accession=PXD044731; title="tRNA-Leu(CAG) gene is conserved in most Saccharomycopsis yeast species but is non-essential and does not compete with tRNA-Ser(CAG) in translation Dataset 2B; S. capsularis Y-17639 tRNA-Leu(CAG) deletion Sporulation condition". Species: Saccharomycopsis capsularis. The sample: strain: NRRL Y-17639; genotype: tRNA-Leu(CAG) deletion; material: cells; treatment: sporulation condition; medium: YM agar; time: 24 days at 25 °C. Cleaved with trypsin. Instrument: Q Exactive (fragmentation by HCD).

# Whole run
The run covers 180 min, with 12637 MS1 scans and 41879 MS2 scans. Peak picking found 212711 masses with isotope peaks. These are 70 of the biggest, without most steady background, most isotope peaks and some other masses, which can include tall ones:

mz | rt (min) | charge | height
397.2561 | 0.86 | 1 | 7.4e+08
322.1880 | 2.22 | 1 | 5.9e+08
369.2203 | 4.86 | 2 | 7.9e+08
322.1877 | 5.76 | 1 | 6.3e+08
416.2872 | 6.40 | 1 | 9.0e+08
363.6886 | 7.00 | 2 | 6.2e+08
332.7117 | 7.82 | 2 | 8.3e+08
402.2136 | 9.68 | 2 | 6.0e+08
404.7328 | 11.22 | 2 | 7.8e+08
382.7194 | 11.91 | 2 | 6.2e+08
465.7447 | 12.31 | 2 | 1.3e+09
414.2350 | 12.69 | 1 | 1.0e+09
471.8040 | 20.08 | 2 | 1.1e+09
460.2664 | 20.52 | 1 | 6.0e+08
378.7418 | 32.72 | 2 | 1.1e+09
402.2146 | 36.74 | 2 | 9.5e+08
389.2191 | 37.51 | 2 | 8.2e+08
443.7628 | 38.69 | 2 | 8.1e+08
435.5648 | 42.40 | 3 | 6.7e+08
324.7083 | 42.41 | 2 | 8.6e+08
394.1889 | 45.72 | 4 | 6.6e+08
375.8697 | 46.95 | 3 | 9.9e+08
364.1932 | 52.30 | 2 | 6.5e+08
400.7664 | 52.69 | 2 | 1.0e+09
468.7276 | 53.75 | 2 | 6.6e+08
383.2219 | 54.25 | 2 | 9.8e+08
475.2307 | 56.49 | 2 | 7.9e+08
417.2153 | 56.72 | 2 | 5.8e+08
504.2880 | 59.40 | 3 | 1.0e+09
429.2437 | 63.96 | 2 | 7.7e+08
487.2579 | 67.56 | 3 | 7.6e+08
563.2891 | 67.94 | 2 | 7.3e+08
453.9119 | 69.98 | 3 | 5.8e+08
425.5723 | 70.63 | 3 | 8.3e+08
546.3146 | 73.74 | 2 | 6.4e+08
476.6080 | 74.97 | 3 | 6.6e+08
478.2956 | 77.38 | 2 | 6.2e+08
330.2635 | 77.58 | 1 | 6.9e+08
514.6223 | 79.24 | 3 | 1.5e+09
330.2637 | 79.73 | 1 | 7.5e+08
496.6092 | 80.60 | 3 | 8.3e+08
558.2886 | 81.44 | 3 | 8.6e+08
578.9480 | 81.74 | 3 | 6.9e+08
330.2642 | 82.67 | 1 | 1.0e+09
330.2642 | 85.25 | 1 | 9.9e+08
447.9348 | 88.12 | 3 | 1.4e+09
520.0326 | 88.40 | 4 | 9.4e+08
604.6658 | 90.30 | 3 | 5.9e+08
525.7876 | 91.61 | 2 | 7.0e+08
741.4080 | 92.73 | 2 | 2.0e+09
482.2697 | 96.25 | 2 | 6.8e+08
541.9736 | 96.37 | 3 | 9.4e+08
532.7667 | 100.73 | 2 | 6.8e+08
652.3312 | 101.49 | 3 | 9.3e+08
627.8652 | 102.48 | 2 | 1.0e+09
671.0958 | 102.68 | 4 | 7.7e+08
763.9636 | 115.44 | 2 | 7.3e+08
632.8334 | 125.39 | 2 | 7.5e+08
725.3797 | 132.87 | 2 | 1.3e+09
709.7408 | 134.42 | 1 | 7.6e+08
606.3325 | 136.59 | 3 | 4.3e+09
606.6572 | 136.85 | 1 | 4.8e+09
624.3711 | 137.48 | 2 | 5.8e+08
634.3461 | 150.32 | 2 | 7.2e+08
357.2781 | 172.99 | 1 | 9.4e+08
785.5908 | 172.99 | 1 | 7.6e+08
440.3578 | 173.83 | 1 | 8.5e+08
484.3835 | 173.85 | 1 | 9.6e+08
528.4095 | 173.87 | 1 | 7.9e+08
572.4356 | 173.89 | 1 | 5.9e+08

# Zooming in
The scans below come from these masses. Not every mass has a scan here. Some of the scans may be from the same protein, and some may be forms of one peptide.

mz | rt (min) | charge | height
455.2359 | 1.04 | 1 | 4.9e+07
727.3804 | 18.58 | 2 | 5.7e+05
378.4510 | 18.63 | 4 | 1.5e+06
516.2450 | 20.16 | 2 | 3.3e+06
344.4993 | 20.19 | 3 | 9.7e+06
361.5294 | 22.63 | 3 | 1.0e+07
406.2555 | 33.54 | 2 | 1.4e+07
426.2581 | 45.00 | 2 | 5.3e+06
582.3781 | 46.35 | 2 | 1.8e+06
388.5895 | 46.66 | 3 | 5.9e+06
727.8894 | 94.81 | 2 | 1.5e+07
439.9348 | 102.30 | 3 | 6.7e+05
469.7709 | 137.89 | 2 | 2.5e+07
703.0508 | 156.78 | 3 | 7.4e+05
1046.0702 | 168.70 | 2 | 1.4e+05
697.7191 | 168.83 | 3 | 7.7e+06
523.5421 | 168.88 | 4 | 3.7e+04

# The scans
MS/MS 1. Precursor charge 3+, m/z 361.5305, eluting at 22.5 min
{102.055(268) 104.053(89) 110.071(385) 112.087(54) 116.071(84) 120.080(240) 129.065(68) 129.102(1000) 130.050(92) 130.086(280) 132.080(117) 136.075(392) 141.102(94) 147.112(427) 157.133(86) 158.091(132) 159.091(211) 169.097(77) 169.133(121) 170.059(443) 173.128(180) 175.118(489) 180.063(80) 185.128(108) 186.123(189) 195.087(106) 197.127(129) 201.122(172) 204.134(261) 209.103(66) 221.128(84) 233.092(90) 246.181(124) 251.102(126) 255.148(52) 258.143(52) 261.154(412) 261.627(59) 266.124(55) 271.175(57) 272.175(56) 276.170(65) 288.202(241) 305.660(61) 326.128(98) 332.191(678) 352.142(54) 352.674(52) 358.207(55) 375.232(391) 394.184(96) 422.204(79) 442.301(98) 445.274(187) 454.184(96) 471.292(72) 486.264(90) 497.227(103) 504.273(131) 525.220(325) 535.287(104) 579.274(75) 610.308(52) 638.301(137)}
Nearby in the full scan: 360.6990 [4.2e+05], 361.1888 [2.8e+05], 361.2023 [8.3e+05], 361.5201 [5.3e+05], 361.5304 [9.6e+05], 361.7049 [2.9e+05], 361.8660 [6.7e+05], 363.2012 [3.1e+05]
Best candidate: MGHAGAIIAGGK, 99%
Fragment ions:
104.05	Imm-M
110.07	Imm-H
129.10	y_1-H2O
130.09	y_1-NH3
147.11	y_1
186.12	y_2-H2O
204.13	y_2
261.15	y_3
266.12	internal GHA
326.13	b_3
332.19	y_4
445.27	y_5
454.18	b_5
497.23	a_6
525.22	b_6
610.31	a_7
638.30	b_7

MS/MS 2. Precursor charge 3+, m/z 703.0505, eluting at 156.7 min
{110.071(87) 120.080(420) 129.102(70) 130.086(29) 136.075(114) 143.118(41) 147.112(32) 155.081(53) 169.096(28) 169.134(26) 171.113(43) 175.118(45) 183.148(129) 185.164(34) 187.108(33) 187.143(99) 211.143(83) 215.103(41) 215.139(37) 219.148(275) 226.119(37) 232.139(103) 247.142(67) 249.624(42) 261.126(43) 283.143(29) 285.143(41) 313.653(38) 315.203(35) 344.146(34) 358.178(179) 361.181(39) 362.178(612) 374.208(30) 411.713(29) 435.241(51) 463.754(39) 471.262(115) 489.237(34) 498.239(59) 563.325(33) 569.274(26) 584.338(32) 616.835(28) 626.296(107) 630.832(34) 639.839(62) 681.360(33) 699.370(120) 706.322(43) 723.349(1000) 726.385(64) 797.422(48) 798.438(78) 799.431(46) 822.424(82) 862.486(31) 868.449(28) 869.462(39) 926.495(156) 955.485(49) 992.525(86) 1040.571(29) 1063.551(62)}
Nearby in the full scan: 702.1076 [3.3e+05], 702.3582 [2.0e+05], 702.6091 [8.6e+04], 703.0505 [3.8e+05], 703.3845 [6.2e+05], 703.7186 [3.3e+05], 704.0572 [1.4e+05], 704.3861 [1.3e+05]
Best candidate: FVPIM(+15.99)LLDVAGLVPGAHEGR, 99%
Fragment ions:
110.07	Imm-H
120.08	Imm-F
143.12	internal VA-CO
155.08	internal PG
171.11	internal VA
175.12	y_1
183.15	internal PI-CO
187.11	internal DV-CO
211.14	internal PI
215.10	internal DV
219.15	a_2
226.12	internal PGA
232.14	y_2
247.14	b_2
249.62	y_4++
261.13	internal IM(+15.99)
285.14	y_5++
313.65	y_6++
358.18	internal PIM(+15.99)
361.18	y_3
362.18	y_7++
374.21	internal IM(+15.99)L
411.71	y_8++
471.26	internal PIM(+15.99)L
489.24	internal M(+15.99)LLD
498.24	y_4
569.27	y_5
626.30	y_6
699.37	internal PIM(+15.99)LLD
706.32	y_7-NH3
723.35	y_7
822.42	y_8
992.53	y_10
1063.55	y_11

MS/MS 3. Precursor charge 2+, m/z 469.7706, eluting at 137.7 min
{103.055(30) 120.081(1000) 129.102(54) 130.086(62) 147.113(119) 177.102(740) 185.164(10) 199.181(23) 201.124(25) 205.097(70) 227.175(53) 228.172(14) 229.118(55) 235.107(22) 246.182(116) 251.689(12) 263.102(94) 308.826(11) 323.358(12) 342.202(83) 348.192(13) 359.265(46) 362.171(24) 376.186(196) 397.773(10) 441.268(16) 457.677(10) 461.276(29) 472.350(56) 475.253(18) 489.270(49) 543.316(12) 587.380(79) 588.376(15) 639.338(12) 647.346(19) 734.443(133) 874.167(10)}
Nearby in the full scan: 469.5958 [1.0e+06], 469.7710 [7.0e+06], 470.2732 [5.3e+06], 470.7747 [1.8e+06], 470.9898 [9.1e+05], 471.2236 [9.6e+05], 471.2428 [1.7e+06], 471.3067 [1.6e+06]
Best candidate: GFFDLLVK, 99%
Fragment ions:
120.08	Imm-F
129.10	y_1-H2O
130.09	y_1-NH3
147.11	y_1
177.10	a_2
199.18	internal LL-CO
201.12	internal DL-CO
205.10	b_2
227.18	internal LL
228.17	y_2-H2O
229.12	internal DL
235.11	internal FD-CO
246.18	y_2
263.10	internal FD
342.20	internal DLL
359.27	y_3
376.19	internal FDL
441.27	y_7++
472.35	y_4
489.27	internal FDLL
587.38	y_5
734.44	y_6

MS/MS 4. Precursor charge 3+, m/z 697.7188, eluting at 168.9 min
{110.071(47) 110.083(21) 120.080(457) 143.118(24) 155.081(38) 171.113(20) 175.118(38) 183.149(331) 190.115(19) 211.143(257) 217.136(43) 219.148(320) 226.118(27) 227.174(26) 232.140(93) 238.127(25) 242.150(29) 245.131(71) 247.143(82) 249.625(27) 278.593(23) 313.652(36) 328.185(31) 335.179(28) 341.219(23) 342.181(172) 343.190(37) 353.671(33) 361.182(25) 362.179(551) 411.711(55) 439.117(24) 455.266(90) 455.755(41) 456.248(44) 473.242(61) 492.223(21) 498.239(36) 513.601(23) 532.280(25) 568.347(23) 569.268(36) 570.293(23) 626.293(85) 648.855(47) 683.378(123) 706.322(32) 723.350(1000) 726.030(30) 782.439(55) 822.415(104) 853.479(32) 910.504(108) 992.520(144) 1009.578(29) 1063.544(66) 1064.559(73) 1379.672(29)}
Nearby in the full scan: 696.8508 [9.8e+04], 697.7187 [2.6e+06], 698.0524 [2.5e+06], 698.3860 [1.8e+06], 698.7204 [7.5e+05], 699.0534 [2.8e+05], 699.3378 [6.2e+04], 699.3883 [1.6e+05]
Relative to scan 2, the neutral mass is about 16.00 Da lighter. Shared peaks include scan 2's y_6, y_6++, y_7, y_7++, y_8, y_8++, y_10 and y_11.
Best candidate: FVPIMLLDVAGLVPGAHEGR, 99%
Fragment ions:
110.07	Imm-H
120.08	Imm-F
143.12	internal VA-CO
155.08	internal PG
171.11	internal VA
175.12	y_1
183.15	internal PI-CO
211.14	internal PI
217.14	internal IM-CO
219.15	a_2
226.12	internal PGA
227.17	internal LL
232.14	y_2
242.15	internal AGL
245.13	internal IM
247.14	b_2
249.63	y_4++
313.65	y_6++
328.19	internal LDV
342.18	internal PIM
353.67	y_7-NH3++
361.18	y_3
362.18	y_7++
411.71	y_8++
455.27	internal PIML
473.24	internal MLLD
498.24	y_4
532.28	y_11++
568.35	internal PIMLL
569.27	y_5
626.29	y_6
683.38	b_6-H2O
706.32	y_7-NH3
723.35	y_7
822.42	y_8
992.52	y_10
1063.54	y_11

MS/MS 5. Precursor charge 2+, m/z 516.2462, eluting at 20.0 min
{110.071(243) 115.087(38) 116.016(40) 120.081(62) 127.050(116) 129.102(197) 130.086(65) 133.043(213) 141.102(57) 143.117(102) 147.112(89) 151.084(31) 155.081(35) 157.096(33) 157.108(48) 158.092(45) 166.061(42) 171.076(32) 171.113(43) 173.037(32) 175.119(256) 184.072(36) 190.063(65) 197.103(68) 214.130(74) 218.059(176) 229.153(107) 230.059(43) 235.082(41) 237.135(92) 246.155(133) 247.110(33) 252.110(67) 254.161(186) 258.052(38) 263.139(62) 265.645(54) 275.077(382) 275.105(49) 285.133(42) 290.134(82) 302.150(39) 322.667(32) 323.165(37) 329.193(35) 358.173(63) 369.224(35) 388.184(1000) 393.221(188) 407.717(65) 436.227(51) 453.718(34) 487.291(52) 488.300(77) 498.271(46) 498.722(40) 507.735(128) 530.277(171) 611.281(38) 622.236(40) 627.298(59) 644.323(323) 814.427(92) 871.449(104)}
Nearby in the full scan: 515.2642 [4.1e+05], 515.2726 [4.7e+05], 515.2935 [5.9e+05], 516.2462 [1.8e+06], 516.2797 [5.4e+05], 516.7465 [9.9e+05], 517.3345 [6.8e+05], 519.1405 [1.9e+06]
Best candidate: C(+57.02)GGINHFAR, 99%
Fragment ions:
110.07	Imm-H
120.08	Imm-F
133.04	a_1
143.12	internal GI-CO
157.11	y_1-H2O
158.09	y_1-NH3
171.11	internal GI
175.12	y_1
190.06	a_2
218.06	b_2
246.16	y_2
252.11	internal NH
265.65	y_4++
275.08	b_3
285.13	internal HF
322.67	y_5++
393.22	y_3
407.72	y_7++
436.23	y_8++
507.74	precursor-NH3++
530.28	y_4
622.24	b_6-NH3
627.30	y_5-NH3
644.32	y_5
814.43	y_7
871.45	y_8

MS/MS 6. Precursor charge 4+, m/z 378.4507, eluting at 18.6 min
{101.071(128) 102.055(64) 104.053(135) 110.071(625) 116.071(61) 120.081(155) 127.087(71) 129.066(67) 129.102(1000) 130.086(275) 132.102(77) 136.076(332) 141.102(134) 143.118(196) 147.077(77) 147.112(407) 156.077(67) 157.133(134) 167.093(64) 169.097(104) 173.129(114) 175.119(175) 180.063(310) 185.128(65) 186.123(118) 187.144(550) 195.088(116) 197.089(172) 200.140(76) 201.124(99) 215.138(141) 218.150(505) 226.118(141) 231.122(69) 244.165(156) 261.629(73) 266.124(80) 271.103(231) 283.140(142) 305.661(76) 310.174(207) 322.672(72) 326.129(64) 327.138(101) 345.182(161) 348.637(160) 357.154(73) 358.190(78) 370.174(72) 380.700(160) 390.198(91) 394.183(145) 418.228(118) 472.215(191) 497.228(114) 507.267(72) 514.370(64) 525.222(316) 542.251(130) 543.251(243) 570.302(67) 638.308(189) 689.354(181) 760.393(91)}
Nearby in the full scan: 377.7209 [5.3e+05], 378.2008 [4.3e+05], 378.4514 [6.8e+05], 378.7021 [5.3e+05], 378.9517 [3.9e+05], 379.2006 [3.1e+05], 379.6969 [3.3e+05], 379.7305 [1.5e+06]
Against scan 1, this peptide measures about 428.20 Da heavier. Shared peaks include scan 1's b_3, b_6, b_7 and y_1. Shifted by that mass: scan 1's y_3 to 689.35 (y_7 here), y_4 to 760.39 (y_8 here).
Best candidate: MGHAGAIIAGGK(+57.02)GDAK, 70% / none of these, 30%
Fragment ions:
104.05	Imm-M
110.07	Imm-H
129.10	y_1-H2O
130.09	y_1-NH3
147.11	y_1
167.09	y_3++
200.14	y_2-H2O
201.12	y_2-NH3
218.15	y_2
266.12	internal GHA
326.13	b_3
345.18	y_7++
380.70	y_8++
390.20	y_4
497.23	a_6
525.22	b_6
638.31	b_7
689.35	y_7
760.39	y_8

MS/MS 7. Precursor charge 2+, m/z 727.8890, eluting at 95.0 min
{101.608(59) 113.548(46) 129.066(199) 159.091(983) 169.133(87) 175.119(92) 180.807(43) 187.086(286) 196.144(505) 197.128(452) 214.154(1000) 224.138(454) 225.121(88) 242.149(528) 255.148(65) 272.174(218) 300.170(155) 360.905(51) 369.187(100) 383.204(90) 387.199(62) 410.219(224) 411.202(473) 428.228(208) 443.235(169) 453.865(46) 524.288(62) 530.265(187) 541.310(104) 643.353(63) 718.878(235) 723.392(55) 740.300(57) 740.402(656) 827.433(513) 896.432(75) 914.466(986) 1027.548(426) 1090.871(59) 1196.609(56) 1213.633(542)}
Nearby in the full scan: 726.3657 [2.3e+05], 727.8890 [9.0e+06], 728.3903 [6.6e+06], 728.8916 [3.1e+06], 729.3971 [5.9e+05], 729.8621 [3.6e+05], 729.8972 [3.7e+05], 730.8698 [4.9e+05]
Best candidate: no reliable match

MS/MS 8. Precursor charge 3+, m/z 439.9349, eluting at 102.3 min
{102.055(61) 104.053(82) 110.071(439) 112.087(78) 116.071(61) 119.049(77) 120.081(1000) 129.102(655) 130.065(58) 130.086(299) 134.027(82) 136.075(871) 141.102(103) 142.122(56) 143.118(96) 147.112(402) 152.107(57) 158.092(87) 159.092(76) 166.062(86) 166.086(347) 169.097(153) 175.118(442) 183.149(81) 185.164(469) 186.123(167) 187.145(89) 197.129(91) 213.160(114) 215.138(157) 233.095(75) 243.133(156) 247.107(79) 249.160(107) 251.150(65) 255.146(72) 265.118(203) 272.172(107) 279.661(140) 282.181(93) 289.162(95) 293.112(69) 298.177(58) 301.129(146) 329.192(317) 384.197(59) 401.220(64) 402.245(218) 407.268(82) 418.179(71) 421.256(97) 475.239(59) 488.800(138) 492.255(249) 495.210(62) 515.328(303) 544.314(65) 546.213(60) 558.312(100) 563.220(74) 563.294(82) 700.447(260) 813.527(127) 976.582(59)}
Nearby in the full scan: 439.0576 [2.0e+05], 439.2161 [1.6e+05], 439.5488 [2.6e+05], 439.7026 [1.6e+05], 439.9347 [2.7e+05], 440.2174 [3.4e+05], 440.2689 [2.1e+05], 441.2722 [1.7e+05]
Best candidate: VLEYLK(+57.02)ILNR, 75% / none of these, 25%
Fragment ions:
102.06	Imm-E
112.09	Imm-R-NH3
136.08	Imm-Y
158.09	y_1-NH3
175.12	y_1
185.16	a_2
213.16	b_2
289.16	y_2
402.25	y_3
407.27	y_6++
488.80	y_7++
515.33	y_4
544.31	y_8-H2O++
700.45	y_5
813.53	y_6
976.58	y_7

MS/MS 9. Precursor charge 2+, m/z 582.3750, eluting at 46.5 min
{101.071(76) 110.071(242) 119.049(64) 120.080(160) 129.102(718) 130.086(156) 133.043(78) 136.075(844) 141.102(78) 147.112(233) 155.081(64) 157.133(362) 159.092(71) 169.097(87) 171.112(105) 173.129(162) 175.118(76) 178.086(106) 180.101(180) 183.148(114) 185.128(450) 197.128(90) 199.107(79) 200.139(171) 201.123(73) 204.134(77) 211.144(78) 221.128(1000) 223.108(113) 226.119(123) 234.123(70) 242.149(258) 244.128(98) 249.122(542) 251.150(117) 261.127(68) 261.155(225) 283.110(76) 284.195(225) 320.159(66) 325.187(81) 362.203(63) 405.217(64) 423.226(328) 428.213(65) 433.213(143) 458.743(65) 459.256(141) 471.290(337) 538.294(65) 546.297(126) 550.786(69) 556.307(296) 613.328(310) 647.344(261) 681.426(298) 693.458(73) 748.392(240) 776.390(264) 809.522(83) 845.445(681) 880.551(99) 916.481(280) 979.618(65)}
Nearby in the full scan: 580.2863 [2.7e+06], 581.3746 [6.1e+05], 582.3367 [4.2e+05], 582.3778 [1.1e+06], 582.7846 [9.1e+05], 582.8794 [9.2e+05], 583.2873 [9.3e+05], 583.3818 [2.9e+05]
Best candidate: ALVAKPLPINK, 99%
Fragment ions:
129.10	y_1-H2O
130.09	y_1-NH3
147.11	y_1
157.13	a_2
185.13	b_2
244.13	y_2-NH3
261.16	y_2
284.20	b_3
325.19	internal PIN
471.29	y_4
681.43	y_6
693.46	b_7
809.52	y_7
880.55	y_8
979.62	y_9

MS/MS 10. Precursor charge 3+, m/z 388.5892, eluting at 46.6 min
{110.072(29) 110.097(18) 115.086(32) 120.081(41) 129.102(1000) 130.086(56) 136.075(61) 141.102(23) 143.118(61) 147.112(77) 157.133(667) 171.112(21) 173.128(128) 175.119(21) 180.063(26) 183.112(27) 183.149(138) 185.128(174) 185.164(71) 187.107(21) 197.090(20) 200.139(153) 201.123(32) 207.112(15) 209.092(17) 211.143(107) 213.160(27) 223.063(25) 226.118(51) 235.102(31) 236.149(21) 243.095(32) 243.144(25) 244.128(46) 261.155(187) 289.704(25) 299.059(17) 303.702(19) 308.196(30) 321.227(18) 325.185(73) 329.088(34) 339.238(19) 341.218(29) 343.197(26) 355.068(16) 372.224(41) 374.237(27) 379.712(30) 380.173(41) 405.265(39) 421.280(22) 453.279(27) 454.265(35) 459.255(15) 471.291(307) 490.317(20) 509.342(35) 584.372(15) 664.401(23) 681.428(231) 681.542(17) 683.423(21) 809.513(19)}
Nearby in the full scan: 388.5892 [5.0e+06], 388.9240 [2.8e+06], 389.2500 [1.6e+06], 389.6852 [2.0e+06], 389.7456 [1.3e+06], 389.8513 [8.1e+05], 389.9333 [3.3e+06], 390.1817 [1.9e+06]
The same neutral mass as scan 9, at another charge and at about the same time. The peaks in common include that scan's b_2, y_1, y_2, y_4 and y_6.
Best candidate: ALVAKPLPINK, 99%
Fragment ions:
129.10	y_1-H2O
130.09	y_1-NH3
143.12	internal VA-CO
147.11	y_1
157.13	a_2
171.11	internal VA
183.15	internal PL-CO
185.13	b_2
185.16	internal LV-CO
200.14	internal AK
211.14	internal PL
213.16	internal LV
236.15	y_4++
243.14	y_2-H2O
244.13	y_2-NH3
261.16	y_2
308.20	internal PLP
325.19	internal PIN
339.24	internal KPL
341.22	y_6++
374.24	y_3
405.27	y_7++
421.28	internal PLPI
453.28	y_4-H2O
454.27	y_4-NH3
471.29	y_4
490.32	y_9++
584.37	y_5
664.40	y_6-NH3
681.43	y_6

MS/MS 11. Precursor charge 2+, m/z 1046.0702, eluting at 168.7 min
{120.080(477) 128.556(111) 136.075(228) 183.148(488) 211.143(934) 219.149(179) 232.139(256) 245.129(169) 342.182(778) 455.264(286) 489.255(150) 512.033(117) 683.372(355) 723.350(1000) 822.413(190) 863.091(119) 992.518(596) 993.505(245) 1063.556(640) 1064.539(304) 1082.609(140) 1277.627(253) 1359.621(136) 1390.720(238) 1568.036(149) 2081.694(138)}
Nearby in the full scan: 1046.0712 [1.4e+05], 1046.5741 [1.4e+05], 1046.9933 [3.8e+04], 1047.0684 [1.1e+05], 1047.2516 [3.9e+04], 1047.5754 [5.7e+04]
Same neutral mass as scan 4, in a different charge state and at about the same time. Shared peaks include that scan's y_2, y_7, y_8, y_10 and y_11.
Best candidate: FVPIMLLDVAGLVPGAHEGR, 90%
Fragment ions:
120.08	Imm-F
183.15	internal PI-CO
211.14	internal PI
219.15	a_2
232.14	y_2
245.13	internal IM
342.18	internal PIM
455.26	internal PIML
683.37	internal PIMLLD
723.35	y_7
822.41	y_8
992.52	y_10
1063.56	y_11
1390.72	y_14

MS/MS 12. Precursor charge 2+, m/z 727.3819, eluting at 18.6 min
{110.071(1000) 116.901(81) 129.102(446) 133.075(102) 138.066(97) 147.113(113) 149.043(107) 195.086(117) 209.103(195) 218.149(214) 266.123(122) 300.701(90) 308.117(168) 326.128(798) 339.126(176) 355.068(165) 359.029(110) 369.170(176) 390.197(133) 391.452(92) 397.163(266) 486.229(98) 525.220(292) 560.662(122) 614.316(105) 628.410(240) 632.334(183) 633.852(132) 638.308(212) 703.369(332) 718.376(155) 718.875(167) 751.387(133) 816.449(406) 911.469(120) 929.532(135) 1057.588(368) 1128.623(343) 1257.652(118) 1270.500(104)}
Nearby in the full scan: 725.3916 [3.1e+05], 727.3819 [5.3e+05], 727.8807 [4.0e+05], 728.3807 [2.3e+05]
Relative to scan 1, this peptide measures about 371.18 Da heavier. Shared peaks include that scan's b_3, b_6, b_7 and y_1. Moved by the same mass: scan 1's y_3 to 632.33 (y_7 here), y_4 to 703.37 (y_8 here), y_5 to 816.45 (y_9 here).
Best candidate: MGHAGAIIAGGKGDAK, 99%
Fragment ions:
110.07	Imm-H
129.10	y_1-H2O
147.11	y_1
195.09	internal GH
209.10	internal HA
218.15	y_2
266.12	internal GHA
308.12	b_3-H2O
326.13	b_3
369.17	a_4
390.20	y_4
397.16	b_4
525.22	b_6
614.32	y_7-H2O
632.33	y_7
638.31	b_7
703.37	y_8
718.38	precursor-H2O++
718.88	precursor-NH3++
751.39	b_8
816.45	y_9
929.53	y_10
1057.59	y_12
1128.62	y_13

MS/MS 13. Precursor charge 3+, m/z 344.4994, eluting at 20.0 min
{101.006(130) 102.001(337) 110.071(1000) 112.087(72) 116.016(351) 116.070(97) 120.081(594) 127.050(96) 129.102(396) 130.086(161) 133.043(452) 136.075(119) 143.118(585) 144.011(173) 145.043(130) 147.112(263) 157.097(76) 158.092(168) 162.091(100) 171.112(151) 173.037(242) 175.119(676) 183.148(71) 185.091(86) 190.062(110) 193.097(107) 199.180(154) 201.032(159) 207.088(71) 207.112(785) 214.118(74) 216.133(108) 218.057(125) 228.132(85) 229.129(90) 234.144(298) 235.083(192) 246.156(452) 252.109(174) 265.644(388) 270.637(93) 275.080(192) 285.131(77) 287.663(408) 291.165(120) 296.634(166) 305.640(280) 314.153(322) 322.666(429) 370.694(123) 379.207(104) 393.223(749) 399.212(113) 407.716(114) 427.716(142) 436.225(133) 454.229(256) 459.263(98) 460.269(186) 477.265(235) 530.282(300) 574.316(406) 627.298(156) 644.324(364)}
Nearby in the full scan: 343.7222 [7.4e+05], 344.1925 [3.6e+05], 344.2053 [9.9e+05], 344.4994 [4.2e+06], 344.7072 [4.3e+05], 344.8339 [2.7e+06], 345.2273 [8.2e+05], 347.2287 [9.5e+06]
The same neutral mass as scan 5, in a different charge state and at about the same time. Recurring here: that scan's y_2, y_3, y_4, y_4++, y_5, y_5++, y_7++ and y_8++.
Best candidate: C(+57.02)GGINHFAR, 99%
Fragment ions:
110.07	Imm-H
112.09	Imm-R-NH3
120.08	Imm-F
133.04	a_1
143.12	internal GI-CO
158.09	y_1-NH3
171.11	internal GI
175.12	y_1
190.06	a_2
218.06	b_2
228.13	internal IN
229.13	y_2-NH3
246.16	y_2
252.11	internal NH
265.64	y_4++
275.08	b_3
285.13	internal HF
314.15	y_5-NH3++
322.67	y_5++
370.69	y_6-NH3++
379.21	y_6++
393.22	y_3
407.72	y_7++
427.72	y_8-NH3++
436.23	y_8++
530.28	y_4
627.30	y_5-NH3
644.32	y_5

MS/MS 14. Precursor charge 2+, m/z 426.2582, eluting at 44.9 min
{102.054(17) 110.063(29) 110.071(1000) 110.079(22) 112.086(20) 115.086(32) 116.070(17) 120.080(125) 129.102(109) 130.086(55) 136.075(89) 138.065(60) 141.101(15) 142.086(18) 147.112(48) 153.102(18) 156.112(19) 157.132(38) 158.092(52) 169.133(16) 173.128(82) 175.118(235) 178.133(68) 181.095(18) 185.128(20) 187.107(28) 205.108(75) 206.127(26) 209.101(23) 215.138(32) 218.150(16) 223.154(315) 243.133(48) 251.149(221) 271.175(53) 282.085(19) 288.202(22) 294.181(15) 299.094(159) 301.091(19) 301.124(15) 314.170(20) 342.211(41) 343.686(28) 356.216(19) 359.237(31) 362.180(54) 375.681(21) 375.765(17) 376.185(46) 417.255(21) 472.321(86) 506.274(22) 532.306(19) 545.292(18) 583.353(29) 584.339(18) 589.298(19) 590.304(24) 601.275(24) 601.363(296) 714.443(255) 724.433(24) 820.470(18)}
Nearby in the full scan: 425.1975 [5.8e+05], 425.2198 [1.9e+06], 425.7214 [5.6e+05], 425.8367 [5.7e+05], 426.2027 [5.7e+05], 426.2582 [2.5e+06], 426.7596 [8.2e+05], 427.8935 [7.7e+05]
Best candidate: HIIEAIR, 75% / HIEIAIR, 20%
Fragment ions for the first candidate:
102.05	Imm-E
110.07	Imm-H
112.09	Imm-R-NH3
157.13	internal AI-CO
158.09	y_1-NH3
175.12	y_1
185.13	internal AI
215.14	internal IE-CO
223.15	a_2
243.13	internal IE
251.15	b_2
271.18	y_2-NH3
288.20	y_2
314.17	internal IEA
342.21	y_3-NH3
356.22	internal IIE
359.24	y_3
417.26	precursor-H2O++
583.35	y_5-H2O
584.34	y_5-NH3
601.36	y_5
714.44	y_6

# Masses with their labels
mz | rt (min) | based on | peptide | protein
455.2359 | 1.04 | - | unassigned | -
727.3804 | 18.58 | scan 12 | MGHAGAIIAGGKGDAK | Succinate--CoA ligase [ADP-forming] subunit alpha, mitochondrial (A0AAV5QTI8)
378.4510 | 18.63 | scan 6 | MGHAGAIIAGGK(+57.02)GDAK (uncertain) | Succinate--CoA ligase [ADP-forming] subunit alpha, mitochondrial (A0AAV5QTI8), if the peptide is right
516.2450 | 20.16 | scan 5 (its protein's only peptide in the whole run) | C(+57.02)GGINHFAR | mRNA-binding translational activator (A0AAV5QU30) (rests on one peptide)
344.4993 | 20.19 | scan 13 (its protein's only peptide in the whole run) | C(+57.02)GGINHFAR | mRNA-binding translational activator (A0AAV5QU30) (rests on one peptide)
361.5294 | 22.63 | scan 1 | MGHAGAIIAGGK | Succinate--CoA ligase [ADP-forming] subunit alpha, mitochondrial (A0AAV5QTI8)
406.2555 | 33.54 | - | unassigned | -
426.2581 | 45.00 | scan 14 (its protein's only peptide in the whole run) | HIIEAIR (uncertain) | 6-phosphofructo-2-kinase domain-containing protein (A0AAV5QVY8), if the peptide is right (rests on one peptide)
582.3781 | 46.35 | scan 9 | ALVAKPLPINK | Phenylalanine--tRNA ligase beta subunit (A0AAV5QHX1)
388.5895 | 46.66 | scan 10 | ALVAKPLPINK | Phenylalanine--tRNA ligase beta subunit (A0AAV5QHX1)
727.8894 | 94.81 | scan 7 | unassigned | -
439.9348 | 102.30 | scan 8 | VLEYLK(+57.02)ILNR (uncertain) | Arp2/3 complex 34 kDa subunit (A0AAV5QI73), if the peptide is right
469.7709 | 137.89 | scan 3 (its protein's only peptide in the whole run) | GFFDLLVK | FAD-binding FR-type domain-containing protein (A0AAV5QQ27) (rests on one peptide)
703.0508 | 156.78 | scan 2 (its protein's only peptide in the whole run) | FVPIM(+15.99)LLDVAGLVPGAHEGR | OBG-type G domain-containing protein (A0AAV5QI16) (rests on one peptide)
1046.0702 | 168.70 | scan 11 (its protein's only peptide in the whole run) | FVPIMLLDVAGLVPGAHEGR | OBG-type G domain-containing protein (A0AAV5QI16) (rests on one peptide)
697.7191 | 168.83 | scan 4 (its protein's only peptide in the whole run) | FVPIMLLDVAGLVPGAHEGR | OBG-type G domain-containing protein (A0AAV5QI16) (rests on one peptide)
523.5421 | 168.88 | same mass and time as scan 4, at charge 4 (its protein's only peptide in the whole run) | FVPIMLLDVAGLVPGAHEGR | OBG-type G domain-containing protein (A0AAV5QI16) (rests on one peptide)

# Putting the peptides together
- Scans 1 and 12: 2 peptides of Succinate--CoA ligase [ADP-forming] subunit alpha, mitochondrial (DASC09_052170, A0AAV5QTI8, Saccharomycopsis crataegensis). These scans cover residues 278-293 of its 329 residues. Scan 6 may belong here too.